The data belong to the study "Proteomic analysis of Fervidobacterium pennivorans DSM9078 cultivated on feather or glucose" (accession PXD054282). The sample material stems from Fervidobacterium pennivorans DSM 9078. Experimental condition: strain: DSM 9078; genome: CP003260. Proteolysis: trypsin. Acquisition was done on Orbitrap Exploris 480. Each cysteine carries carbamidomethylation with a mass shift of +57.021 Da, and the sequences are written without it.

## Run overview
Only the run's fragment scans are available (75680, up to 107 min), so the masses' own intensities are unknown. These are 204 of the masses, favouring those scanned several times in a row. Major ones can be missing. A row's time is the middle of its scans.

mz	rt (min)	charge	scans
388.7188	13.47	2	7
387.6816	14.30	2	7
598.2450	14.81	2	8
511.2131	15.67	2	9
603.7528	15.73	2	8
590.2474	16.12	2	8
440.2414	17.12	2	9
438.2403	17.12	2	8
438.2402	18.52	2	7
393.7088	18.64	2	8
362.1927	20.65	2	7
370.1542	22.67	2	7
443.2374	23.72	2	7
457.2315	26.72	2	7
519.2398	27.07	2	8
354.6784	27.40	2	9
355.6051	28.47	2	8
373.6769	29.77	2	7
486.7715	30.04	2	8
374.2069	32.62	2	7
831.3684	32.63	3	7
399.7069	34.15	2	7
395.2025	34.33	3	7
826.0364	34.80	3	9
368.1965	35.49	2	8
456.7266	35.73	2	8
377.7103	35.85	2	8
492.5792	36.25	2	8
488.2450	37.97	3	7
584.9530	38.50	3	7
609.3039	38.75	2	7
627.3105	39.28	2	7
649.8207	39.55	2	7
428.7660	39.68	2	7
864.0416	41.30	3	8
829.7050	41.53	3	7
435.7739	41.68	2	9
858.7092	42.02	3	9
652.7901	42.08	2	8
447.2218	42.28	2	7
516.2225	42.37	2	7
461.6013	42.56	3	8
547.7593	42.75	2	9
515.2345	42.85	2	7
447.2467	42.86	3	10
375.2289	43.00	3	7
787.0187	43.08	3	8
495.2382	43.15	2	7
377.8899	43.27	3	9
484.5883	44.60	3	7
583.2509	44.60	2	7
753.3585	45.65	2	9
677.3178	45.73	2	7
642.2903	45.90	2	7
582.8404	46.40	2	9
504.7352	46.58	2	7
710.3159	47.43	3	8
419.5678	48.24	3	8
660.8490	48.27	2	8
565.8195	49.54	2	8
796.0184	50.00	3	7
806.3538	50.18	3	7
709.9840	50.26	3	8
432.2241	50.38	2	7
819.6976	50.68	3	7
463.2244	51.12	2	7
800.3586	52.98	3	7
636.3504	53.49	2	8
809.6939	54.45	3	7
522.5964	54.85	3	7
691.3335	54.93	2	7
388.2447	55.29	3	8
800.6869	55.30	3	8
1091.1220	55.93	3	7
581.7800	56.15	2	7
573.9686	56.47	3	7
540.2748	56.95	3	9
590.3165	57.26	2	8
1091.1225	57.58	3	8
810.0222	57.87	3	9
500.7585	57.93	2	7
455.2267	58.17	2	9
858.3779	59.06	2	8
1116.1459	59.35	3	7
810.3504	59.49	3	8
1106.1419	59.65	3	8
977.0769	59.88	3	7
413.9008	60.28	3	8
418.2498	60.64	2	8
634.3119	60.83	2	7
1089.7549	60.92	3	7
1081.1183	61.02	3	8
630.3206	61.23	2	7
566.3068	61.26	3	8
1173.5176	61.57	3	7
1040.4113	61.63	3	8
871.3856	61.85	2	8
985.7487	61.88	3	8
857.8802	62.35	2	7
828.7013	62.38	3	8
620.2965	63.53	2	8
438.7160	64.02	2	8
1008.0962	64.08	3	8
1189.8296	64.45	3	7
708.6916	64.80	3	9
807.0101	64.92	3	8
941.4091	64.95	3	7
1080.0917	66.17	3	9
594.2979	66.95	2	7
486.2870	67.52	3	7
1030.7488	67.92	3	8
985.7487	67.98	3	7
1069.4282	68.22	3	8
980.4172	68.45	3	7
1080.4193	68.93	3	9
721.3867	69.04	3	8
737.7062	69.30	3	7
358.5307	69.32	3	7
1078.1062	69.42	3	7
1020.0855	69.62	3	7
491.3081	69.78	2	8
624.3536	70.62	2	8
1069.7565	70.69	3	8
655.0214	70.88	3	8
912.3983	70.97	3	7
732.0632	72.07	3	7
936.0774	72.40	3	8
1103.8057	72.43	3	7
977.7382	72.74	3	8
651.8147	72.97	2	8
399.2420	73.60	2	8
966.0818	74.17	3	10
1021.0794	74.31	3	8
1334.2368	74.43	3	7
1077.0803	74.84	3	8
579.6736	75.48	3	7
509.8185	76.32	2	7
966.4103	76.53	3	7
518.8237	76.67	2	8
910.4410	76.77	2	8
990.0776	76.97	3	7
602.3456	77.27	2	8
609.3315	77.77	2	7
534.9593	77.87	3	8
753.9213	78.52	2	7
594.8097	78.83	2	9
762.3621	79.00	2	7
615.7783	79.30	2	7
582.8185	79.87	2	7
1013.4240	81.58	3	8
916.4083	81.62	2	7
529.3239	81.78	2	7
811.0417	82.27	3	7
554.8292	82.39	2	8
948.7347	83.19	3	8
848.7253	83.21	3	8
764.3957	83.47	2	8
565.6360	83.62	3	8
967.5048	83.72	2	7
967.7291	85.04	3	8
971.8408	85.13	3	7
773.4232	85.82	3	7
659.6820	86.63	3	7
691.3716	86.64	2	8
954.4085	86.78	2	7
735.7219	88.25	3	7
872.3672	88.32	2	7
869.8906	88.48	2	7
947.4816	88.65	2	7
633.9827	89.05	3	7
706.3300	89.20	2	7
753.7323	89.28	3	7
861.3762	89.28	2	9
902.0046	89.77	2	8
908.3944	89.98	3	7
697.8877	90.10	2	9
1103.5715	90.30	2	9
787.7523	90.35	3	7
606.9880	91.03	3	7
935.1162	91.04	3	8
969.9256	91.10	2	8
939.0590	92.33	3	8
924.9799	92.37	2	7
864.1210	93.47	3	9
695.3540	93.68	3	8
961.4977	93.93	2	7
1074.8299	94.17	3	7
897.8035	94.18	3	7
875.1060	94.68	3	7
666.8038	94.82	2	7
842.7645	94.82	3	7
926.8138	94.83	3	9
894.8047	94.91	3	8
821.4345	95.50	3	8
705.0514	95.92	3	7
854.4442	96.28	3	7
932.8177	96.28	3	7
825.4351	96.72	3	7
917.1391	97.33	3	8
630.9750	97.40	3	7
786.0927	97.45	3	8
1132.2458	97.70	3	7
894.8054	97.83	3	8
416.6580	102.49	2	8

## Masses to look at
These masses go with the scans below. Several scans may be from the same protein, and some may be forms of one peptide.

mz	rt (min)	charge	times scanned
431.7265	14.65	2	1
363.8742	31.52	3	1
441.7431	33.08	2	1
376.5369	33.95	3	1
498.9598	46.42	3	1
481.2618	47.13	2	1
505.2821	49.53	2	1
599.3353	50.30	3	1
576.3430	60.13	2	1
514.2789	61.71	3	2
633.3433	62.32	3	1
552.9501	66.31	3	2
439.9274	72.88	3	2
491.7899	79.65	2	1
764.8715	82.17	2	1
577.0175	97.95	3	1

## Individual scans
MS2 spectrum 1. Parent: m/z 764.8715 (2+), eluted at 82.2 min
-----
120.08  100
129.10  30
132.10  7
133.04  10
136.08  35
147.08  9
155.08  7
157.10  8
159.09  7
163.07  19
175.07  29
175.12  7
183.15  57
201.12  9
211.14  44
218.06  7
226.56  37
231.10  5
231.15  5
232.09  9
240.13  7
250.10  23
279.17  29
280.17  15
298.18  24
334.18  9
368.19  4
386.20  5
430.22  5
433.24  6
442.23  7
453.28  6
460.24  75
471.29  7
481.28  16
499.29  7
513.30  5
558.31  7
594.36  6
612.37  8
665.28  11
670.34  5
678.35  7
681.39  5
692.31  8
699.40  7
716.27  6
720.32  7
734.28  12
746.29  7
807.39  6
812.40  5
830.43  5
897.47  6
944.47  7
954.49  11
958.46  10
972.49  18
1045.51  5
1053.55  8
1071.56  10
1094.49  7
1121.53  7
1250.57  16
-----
Fragment matches:
- y1, 132.10
- y2, 279.17
- b2, 157.10
- b9, 958.46
- b10, 1121.53
- b11, 1250.57
- a2, 129.10
- imm. F, 120.08
- imm. C(cam), 133.04
- imm. Y, 136.08
Peptide call: GVGCLVKEDYEFL (confidence 60%)

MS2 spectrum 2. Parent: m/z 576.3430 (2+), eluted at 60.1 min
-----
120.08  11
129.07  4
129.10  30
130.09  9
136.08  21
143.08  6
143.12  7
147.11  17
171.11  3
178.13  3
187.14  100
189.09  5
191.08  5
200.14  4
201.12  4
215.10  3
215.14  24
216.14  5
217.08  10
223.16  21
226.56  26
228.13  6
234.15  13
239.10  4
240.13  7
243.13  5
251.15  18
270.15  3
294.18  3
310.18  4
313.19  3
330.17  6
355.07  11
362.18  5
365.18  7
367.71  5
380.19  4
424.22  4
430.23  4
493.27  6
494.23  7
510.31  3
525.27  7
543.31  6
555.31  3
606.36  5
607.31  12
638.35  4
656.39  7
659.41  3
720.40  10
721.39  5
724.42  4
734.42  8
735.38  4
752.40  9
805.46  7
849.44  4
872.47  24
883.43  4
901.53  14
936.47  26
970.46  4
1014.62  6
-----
Fragment matches:
- y1, 147.11
- y2, 234.15
- y6, 659.41
- y8, 901.53
- y9, 1014.62
- b2, 251.15
- b3, 380.19
- b4, 493.27
- b5, 606.36
- b6, 734.42
- b6^2+, 367.71
- b7, 805.46
- y1-H2O, 129.10
- y1-NH3, 130.09
- b3-H2O, 362.18
- a2, 223.16
Peptide call: HLEILQALSK (confidence 99%)
Probably mixed in: TLSEIIEM[+15.9949]AK/2 at m/z 575.80, with b2 215.14, y3 365.18, y4 494.23, y5 607.31, y6 720.40, y7 849.44, y8 936.47

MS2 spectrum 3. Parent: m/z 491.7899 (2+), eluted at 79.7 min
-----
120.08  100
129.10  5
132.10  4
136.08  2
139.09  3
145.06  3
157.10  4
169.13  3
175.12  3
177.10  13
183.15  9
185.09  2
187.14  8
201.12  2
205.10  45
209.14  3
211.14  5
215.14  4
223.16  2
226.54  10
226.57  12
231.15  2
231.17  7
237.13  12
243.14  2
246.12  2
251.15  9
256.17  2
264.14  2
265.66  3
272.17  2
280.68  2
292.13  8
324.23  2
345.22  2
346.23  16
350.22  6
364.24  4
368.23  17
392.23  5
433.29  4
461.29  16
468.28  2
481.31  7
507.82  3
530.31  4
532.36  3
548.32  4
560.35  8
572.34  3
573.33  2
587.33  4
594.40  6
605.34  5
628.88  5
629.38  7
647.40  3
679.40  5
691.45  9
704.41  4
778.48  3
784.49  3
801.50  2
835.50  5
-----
Fragment matches:
- y1, 132.10
- y2, 231.17
- y3, 368.23
- y4, 481.31
- y5, 594.40
- y6, 691.45
- y6^2+, 346.23
- y7, 778.48
- y8, 835.50
- b2, 205.10
- b3, 292.13
- y3-H2O, 350.22
- a2, 177.10
- a3, 264.14
- int GS, 145.06
- int SP-CO, 157.10
- int PI-CO, 183.15
- int SP, 185.09
- int HV-CO, 209.14
- int PI, 211.14
- int LH-CO, 223.16
- int HV, 237.13
- int LH, 251.15
- int PIL, 324.23
- int ILH, 364.24
- int PILH, 461.29
- int PILHV, 560.35
- imm. F, 120.08
Peptide call: FGSPILHVL (confidence 99%)

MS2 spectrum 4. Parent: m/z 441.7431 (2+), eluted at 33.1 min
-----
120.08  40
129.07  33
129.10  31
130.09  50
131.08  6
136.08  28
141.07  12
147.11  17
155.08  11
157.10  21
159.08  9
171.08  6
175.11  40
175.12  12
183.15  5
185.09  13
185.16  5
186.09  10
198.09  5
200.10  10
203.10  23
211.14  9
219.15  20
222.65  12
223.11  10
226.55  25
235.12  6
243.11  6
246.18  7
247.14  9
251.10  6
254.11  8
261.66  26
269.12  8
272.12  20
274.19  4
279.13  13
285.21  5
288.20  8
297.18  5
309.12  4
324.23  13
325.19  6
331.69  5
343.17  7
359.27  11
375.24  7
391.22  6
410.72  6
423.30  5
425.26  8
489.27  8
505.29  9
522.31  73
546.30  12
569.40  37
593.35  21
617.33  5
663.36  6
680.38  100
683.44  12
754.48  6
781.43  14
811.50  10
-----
Fragment matches:
- y2, 288.20
- y3, 425.26
- y4, 522.31
- y4^2+, 261.66
- y5, 593.35
- y5^2+, 297.18
- y6, 680.38
- y7, 781.43
- y7^2+, 391.22
- b2, 203.10
- y4-NH3, 505.29
- y6-NH3, 663.36
- y6-H2O^2+, 331.69
- b2-H2O, 185.09
- b3-H2O, 272.12
- a2, 175.11
- int SA-CO, 131.08
- int SA-H2O, 141.07
- int SA, 159.08
- int PH, 235.12
Peptide call: TTSAPHLR (confidence 99%)

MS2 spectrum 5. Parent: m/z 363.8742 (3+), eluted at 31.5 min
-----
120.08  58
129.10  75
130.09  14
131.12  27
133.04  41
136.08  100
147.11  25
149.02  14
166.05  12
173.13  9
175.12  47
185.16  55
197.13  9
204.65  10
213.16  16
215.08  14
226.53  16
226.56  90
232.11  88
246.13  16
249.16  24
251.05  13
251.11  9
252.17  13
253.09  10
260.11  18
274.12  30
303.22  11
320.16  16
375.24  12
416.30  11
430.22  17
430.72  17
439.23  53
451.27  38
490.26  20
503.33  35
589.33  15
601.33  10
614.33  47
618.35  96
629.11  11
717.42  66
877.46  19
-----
Fragment matches:
- y1, 147.11
- y2, 303.22
- y3, 416.30
- y4, 503.33
- y4^2+, 252.17
- y5, 618.35
- y6, 717.42
- y7, 877.46
- y7^2+, 439.23
- b2, 213.16
- y1-H2O, 129.10
- y1-NH3, 130.09
- y5-NH3, 601.33
- y7-H2O^2+, 430.22
- y7-NH3^2+, 430.72
- a2, 185.16
- imm. C(cam), 133.04
Peptide call: VLCVDSLRK (confidence 99%)

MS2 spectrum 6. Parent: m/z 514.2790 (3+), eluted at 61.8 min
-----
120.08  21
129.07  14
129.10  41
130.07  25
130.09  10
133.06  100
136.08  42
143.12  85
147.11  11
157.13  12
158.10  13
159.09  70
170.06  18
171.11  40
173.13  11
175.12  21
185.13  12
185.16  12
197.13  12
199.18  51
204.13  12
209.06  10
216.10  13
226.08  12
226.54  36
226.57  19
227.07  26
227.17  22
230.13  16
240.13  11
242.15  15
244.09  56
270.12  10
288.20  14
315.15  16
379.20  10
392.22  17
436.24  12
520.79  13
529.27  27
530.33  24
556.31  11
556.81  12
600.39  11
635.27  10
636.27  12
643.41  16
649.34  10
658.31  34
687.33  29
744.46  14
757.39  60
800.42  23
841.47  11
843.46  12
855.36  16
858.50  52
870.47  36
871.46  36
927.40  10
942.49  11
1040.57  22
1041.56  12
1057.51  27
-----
Fragment matches:
- y1, 175.12
- y5, 687.33
- y6, 800.42
- y7, 871.46
- y7^2+, 436.24
- y8, 942.49
- y9, 1057.51
- y9^2+, 529.27
- b2, 227.17
- a2, 199.18
- imm. F, 120.08
Peptide call: ILASVDAAIFNHNR (confidence 99%)
Probably mixed in: DQWAGLIVEHSTGK/3 at m/z 514.26, with y1 147.11, y2 204.13, b2 244.09, y4 392.22, y6 658.31, y7 757.39, y8 870.47, y10 1040.57

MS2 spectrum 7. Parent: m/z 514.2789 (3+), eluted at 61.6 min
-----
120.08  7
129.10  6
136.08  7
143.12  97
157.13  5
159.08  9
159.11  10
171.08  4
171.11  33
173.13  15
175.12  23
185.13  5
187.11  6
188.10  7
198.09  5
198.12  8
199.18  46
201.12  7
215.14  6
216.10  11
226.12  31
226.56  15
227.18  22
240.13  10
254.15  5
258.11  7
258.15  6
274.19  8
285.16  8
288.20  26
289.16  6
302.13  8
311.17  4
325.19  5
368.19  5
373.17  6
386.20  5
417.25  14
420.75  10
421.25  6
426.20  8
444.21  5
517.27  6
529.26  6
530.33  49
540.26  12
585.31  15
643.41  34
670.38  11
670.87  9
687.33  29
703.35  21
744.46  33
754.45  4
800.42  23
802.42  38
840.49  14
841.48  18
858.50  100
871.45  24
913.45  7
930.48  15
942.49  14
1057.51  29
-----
Same precursor as scan 6 and at about the same time. Recurring here: scan 6's b2, y1, y5, y6, y7, y8, y9 and y9^2+.
Fragment matches:
- y1, 175.12
- y2, 289.16
- y4, 540.26
- y5, 687.33
- y6, 800.42
- y7, 871.45
- y8, 942.49
- y9, 1057.51
- y9^2+, 529.26
- b2, 227.18
- b7, 670.38
- a2, 199.18
- int ASV-H2O, 240.13
- int DAA, 258.11
- int ASV, 258.15
- int SVD, 302.13
- int ASVD, 373.17
- imm. F, 120.08
Peptide call: ILASVDAAIFNHNR (confidence 99%)
Probably mixed in: AVNTLLEIR/2 at m/z 514.81, with b2 171.11, b3 285.16, y2 288.20, b4 386.20, y3 417.25, y4 530.33, y5 643.41, y6 744.46, y7 858.50

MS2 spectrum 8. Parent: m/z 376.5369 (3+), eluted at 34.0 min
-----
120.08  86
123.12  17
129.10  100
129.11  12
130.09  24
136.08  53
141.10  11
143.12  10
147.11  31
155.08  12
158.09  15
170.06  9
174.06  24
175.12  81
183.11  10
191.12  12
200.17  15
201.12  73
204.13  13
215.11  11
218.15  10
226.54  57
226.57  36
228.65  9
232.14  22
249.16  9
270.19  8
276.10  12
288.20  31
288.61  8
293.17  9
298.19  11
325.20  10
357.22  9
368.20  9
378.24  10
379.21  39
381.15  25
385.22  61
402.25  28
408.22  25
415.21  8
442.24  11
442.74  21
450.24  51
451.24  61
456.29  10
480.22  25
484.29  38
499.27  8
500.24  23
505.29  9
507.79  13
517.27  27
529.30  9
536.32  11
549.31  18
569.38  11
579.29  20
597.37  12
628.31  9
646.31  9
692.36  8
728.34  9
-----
Fragment matches:
- y1, 175.12
- y2, 232.14
- y3, 379.21
- y4, 450.24
- y5, 549.31
- b3, 381.15
- b4, 480.22
- b5, 579.29
- y1-NH3, 158.09
- y2-NH3, 215.11
- imm. F, 120.08
- imm. R, 129.11
Peptide call: NEHVVVAFGR (confidence 99%)

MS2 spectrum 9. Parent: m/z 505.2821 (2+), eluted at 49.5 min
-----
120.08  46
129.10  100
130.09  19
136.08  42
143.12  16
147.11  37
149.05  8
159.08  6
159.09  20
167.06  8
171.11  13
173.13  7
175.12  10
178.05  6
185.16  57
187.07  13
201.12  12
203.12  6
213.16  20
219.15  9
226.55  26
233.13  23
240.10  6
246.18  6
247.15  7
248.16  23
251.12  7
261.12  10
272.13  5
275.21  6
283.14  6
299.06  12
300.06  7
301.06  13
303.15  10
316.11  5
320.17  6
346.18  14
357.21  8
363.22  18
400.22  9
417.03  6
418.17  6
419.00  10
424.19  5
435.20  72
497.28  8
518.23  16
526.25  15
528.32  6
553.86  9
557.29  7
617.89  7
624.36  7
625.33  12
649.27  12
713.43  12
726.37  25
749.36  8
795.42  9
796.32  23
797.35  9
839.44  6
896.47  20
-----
Fragment matches:
- y1, 147.11
- y2, 248.16
- y4, 526.25
- y5, 625.33
- y6, 726.37
- y7, 839.44
- y8, 896.47
- b2, 171.11
- y1-H2O, 129.10
- y1-NH3, 130.09
- a2, 143.12
- imm. Y, 136.08
Peptide call: LGITVYDTK (confidence 99%)

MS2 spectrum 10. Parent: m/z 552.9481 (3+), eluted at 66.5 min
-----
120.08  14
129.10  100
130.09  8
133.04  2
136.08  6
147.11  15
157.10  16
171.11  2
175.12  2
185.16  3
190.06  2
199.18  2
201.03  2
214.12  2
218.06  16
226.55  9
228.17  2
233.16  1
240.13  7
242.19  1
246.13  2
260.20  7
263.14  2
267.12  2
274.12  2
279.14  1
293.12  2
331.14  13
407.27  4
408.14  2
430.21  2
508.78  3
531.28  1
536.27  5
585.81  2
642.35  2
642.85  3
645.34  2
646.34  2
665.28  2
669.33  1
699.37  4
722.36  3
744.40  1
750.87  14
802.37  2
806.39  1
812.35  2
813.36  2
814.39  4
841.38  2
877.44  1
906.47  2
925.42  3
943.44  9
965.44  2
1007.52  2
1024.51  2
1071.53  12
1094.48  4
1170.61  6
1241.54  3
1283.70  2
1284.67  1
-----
Fragment matches:
- y1, 147.11
- y2, 260.20
- y3, 407.27
- y5, 699.37
- y6, 814.39
- y7, 943.44
- y8, 1071.53
- y8^2+, 536.27
- y9, 1170.61
- y9^2+, 585.81
- y10, 1283.70
- y10^2+, 642.35
- y11^2+, 722.36
- y12^2+, 750.87
- b2, 157.10
- b3, 214.12
- y1-NH3, 130.09
- y2-H2O, 242.19
- a2, 129.10
- int GC-CO, 190.06
- int GC, 218.06
- int VK, 228.17
- int CL-CO, 246.13
- int CL, 274.12
- int YE, 293.12
- int GCL, 331.14
- int EDY, 408.14
- int VGCL, 430.21
- imm. F, 120.08
- imm. C(cam), 133.04
- imm. Y, 136.08
- y10^2+ 13C, 642.85
Peptide call: GVGCLVKEDYEFLK (confidence 99%)

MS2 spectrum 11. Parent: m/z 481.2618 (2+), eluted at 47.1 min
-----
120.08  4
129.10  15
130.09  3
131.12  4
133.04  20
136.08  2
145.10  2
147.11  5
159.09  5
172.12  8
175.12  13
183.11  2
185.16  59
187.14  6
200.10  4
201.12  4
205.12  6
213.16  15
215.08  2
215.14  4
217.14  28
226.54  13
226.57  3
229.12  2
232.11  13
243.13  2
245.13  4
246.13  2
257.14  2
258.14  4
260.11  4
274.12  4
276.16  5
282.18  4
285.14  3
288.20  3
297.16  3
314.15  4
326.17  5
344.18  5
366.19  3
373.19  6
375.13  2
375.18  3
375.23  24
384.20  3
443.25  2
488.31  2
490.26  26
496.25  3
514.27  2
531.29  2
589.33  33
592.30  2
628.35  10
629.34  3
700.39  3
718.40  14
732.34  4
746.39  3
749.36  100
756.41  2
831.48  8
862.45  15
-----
Relative to scan 5, this peptide measures about 128.09 Da lighter. Shared peaks include that scan's b2. Shifted by that mass: that scan's y2 to 175.12 (y1 here), y4 to 375.23 (y3 here), y5 to 490.26 (y4 here), y6 to 589.33 (y5 here), y7 to 749.36 (y6 here).
Fragment matches:
- y1, 175.12
- y2, 288.20
- y3, 375.23
- y4, 490.26
- y5, 589.33
- y6, 749.36
- y6^2+, 375.18
- y7, 862.45
- b2, 213.16
- b3, 373.19
- y6-NH3, 732.34
- a2, 185.16
- int SL-H2O, 183.11
- int SL, 201.12
- int CV-CO, 232.11
- int LC-CO, 246.13
- int CV, 260.11
- int LC, 274.12
- int CVD, 375.13
- imm. C(cam), 133.04
Peptide call: VLCVDSLR (confidence 99%)

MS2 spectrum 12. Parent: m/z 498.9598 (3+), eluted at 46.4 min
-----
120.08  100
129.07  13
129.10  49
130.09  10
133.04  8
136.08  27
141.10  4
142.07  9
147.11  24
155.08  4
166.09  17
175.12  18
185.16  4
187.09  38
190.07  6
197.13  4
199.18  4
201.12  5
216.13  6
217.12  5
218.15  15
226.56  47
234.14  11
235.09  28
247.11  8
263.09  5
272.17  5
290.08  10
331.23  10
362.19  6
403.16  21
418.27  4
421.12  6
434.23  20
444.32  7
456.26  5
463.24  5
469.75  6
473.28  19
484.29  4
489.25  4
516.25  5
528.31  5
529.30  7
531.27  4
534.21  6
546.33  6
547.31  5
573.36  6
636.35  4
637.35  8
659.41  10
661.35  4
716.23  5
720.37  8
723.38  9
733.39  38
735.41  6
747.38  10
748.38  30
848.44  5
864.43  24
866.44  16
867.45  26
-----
Relative to scan 2, this peptide measures about 343.19 Da heavier. Shared peaks include scan 2's y1, y2 and y6. Moved by the same mass: scan 2's b3 to 723.38 (b6 here).
Fragment matches:
- y1, 147.11
- y2, 234.14
- y4, 418.27
- y5, 546.33
- y6, 659.41
- b6, 723.38
- b6^2+, 362.19
- y1-H2O, 129.10
- y1-NH3, 130.09
- y2-H2O, 216.13
- y2-NH3, 217.12
- y4-NH3^2+, 201.12
- y5-H2O, 528.31
- y5-NH3, 529.30
- b4-H2O, 463.24
Peptide call: TNKHLEILQALSK (confidence 90%)

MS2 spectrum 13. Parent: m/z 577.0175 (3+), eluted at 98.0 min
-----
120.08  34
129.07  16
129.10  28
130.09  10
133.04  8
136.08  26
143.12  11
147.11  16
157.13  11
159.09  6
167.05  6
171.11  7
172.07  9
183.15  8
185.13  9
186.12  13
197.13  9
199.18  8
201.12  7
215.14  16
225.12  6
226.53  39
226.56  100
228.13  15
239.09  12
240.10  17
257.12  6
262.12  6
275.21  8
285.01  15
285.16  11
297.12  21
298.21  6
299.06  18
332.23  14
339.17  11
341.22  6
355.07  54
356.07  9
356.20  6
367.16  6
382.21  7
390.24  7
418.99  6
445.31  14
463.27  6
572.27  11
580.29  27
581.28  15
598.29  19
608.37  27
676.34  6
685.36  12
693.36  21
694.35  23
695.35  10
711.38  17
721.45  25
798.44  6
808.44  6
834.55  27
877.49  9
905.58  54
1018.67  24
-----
Fragment matches:
- y1, 147.11
- y2, 275.21
- y3, 332.23
- y4, 445.31
- y5, 608.37
- y6, 721.45
- y7, 834.55
- y8, 905.58
- y9, 1018.67
- b2, 257.12
- b6, 598.29
- b7, 711.38
- y1-H2O, 129.10
- y1-NH3, 130.09
- b2-NH3, 240.10
- b3-NH3, 297.12
- b6-H2O, 580.29
- b6-NH3, 581.28
- b7-H2O, 693.36
- b7-NH3, 694.35
- b9-H2O, 877.49
- int GL-CO, 143.12
- int LA-CO, 157.13
- int GL, 171.11
- int GN, 172.07
- int LA, 185.13
- int GK, 186.12
- int NI, 228.13
- int LGN, 285.16
- int ILA, 298.21
- int NIL, 341.22
- int LLY, 390.24
- imm. Y, 136.08
Peptide call: QQGLGNILALLYLGKK (confidence 90%); or QQGLGNILALLYIGKK (confidence 10%)

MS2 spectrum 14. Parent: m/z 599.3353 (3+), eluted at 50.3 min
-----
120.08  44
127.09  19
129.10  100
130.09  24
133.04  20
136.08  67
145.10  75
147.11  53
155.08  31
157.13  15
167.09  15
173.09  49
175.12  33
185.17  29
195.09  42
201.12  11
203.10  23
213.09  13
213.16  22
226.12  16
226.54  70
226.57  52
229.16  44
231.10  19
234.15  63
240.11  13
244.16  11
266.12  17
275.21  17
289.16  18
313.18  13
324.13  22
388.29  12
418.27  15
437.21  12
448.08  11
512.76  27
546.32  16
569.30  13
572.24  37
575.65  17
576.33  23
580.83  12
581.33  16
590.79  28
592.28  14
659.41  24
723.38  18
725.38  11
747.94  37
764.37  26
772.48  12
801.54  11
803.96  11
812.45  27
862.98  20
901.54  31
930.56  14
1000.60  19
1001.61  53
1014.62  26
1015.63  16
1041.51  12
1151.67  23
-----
Relative to scan 12, this peptide measures about 301.13 Da heavier. The peaks in common include scan 12's y1, y2, y4, y5 and y6. Moved by the same mass, divided by the ion's charge: scan 12's b6^2+ to 512.76 (b9^2+ here).
Fragment matches:
- y1, 147.11
- y2, 234.15
- y4, 418.27
- y5, 546.32
- y6, 659.41
- y7, 772.48
- y8, 901.54
- y9, 1014.62
- y10, 1151.67
- y10^2+, 576.33
- y13^2+, 747.94
- y14^2+, 812.45
- y15^2+, 862.98
- y15^3+, 575.65
- b2, 173.09
- b9^2+, 512.76
- b10^2+, 569.30
- b13^2+, 725.38
- y1-H2O, 129.10
- y1-NH3, 130.09
- y4-NH3^2+, 201.12
- b2-H2O, 155.08
- b7-H2O, 764.37
- a2, 145.10
- int LQA, 313.18
Peptide call: ATETNKHLEILQALSK (confidence 99%)

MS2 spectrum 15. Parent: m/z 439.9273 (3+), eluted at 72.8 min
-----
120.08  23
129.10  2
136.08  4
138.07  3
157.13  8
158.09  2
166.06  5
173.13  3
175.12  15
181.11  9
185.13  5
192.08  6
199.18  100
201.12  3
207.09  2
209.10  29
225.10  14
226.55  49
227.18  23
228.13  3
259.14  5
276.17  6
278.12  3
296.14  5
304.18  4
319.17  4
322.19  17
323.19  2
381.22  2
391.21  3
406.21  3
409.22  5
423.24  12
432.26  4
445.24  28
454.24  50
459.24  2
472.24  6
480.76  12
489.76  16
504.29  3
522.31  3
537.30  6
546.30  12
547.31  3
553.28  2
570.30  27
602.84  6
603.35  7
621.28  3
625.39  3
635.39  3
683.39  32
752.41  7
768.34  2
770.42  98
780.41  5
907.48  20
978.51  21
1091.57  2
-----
Fragment matches:
- y1, 175.12
- y2, 276.17
- y3, 423.24
- y4, 570.30
- y5, 683.39
- y6, 770.42
- y7, 907.48
- y7^2+, 454.24
- y8, 978.51
- y8^2+, 489.76
- y9^2+, 546.30
- y10^2+, 602.84
- b2, 227.18
- b6, 635.39
- y1-NH3, 158.09
- y2-NH3, 259.14
- y3-NH3, 406.21
- y4-NH3, 553.28
- y6-H2O, 752.41
- y7-H2O^2+, 445.24
- y8-H2O^2+, 480.76
- y9-H2O^2+, 537.30
- a2, 199.18
- int IA-CO, 157.13
- int SL-CO, 173.13
- int AH-CO, 181.11
- int IA, 185.13
- int SL, 201.12
- int HS-H2O, 207.09
- int AH, 209.10
- int HS, 225.10
- int AHS-H2O, 278.12
- int AHS, 296.14
- int IAH, 322.19
- int IAHS, 409.22
- imm. F, 120.08
- y10^2+ 13C, 603.35
Peptide call: LIIAHSLFFTR (confidence 99%)

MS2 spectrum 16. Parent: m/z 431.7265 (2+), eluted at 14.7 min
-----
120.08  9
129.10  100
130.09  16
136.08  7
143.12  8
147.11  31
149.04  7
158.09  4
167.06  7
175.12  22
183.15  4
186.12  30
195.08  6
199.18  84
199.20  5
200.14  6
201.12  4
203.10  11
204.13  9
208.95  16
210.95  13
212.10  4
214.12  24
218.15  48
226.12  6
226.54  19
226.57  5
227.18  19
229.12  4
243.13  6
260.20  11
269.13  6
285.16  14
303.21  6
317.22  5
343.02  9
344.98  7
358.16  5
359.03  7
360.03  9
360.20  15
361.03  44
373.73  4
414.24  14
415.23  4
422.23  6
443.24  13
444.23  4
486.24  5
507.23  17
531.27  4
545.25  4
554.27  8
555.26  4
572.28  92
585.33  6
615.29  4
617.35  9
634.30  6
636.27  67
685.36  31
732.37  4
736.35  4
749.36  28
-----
Fragment matches:
- y1, 175.12
- y3, 360.20
- y4, 507.23
- y5, 636.27
- y6, 749.36
- b2, 227.18
- y1-NH3, 158.09
- y4-CH4SO, 443.24
- y5-CH4SO, 572.28
- y6-CH4SO, 685.36
- a2, 199.18
Peptide call: IIEM[+15.9949]GQR (confidence 99%)

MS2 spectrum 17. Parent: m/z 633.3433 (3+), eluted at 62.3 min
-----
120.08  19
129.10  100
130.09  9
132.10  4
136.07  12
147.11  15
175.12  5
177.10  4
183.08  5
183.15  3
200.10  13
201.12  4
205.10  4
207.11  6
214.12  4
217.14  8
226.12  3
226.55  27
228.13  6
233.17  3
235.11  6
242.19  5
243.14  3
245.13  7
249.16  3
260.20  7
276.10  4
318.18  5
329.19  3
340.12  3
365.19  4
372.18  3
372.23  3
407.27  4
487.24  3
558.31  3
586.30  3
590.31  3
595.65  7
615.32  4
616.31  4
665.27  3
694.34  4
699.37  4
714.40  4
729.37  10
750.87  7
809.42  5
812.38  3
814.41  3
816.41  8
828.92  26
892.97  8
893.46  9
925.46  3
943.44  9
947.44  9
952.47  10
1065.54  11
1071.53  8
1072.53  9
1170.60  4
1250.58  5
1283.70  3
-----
Compared with scan 10, the neutral mass is about 241.19 Da heavier. The peaks in common include scan 10's y3, y5, y6, y7, y8, y9, y10 and y12^2+.
Fragment matches:
- y1, 147.11
- y2, 260.20
- y3, 407.27
- y5, 699.37
- y6, 814.41
- y7, 943.44
- y8, 1071.53
- y9, 1170.60
- y10, 1283.70
- y12^2+, 750.87
- y14^2+, 828.92
- y15^2+, 892.97
- y15^3+, 595.65
- b2, 242.19
- b6, 615.32
- y1-H2O, 129.10
- y1-NH3, 130.09
- int GVG, 214.12
- imm. F, 120.08
- imm. Y, 136.07
Peptide call: IKGVGCLVKEDYEFLK (confidence 99%)

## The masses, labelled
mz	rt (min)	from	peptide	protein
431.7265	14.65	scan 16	IIEM[+15.9949]GQR	4-alpha-L-fucosyltransferase (Fuc4NAc transferase) (H9UCG3)
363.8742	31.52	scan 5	VLCVDSLRK	4-alpha-L-fucosyltransferase (Fuc4NAc transferase) (H9UCG3)
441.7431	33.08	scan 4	TTSAPHLR	rnfD
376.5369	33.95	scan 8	NEHVVVAFGR	4-alpha-L-fucosyltransferase (Fuc4NAc transferase) (H9UCG3)
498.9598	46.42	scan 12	TNKHLEILQALSK	4-alpha-L-fucosyltransferase (Fuc4NAc transferase) (H9UCG3)
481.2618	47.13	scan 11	VLCVDSLR	4-alpha-L-fucosyltransferase (Fuc4NAc transferase) (H9UCG3)
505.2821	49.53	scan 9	LGITVYDTK	4-alpha-L-fucosyltransferase (Fuc4NAc transferase) (H9UCG3)
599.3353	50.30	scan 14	ATETNKHLEILQALSK	4-alpha-L-fucosyltransferase (Fuc4NAc transferase) (H9UCG3)
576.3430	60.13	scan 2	HLEILQALSK	4-alpha-L-fucosyltransferase (Fuc4NAc transferase) (H9UCG3)
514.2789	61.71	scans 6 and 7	ILASVDAAIFNHNR	4-alpha-L-fucosyltransferase (Fuc4NAc transferase) (H9UCG3)
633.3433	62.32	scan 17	IKGVGCLVKEDYEFLK	4-alpha-L-fucosyltransferase (Fuc4NAc transferase) (H9UCG3)
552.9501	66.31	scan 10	GVGCLVKEDYEFLK	4-alpha-L-fucosyltransferase (Fuc4NAc transferase) (H9UCG3)
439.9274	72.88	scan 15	LIIAHSLFFTR	4-alpha-L-fucosyltransferase (Fuc4NAc transferase) (H9UCG3)
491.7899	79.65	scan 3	FGSPILHVL	rnfD
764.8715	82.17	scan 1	GVGCLVKEDYEFL (uncertain)	4-alpha-L-fucosyltransferase (Fuc4NAc transferase) (H9UCG3), if the peptide is right
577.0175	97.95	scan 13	QQGLGNILALLYLGKK	4-alpha-L-fucosyltransferase (Fuc4NAc transferase) (H9UCG3)

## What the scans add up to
- Scans 2, 5, 6, 7, 8, 9, 10, 11, 12, 13, 14, 15, 16 and 17: 13 peptides of 4-alpha-L-fucosyltransferase (Fuc4NAc transferase) (Ferpe_1102, H9UCG3). These scans cover residues 29-38, 53-61, 74-84, 135-150, 196-211, 234-240, 261-290 and 306-314 of its 358 residues. Scan 1 may belong here too.
- Scans 3 and 4: 2 peptides of Ion-translocating oxidoreductase complex subunit D (rnfD, H9U9Z5). These scans cover residues 8-15 and 242-250 of its 327 residues.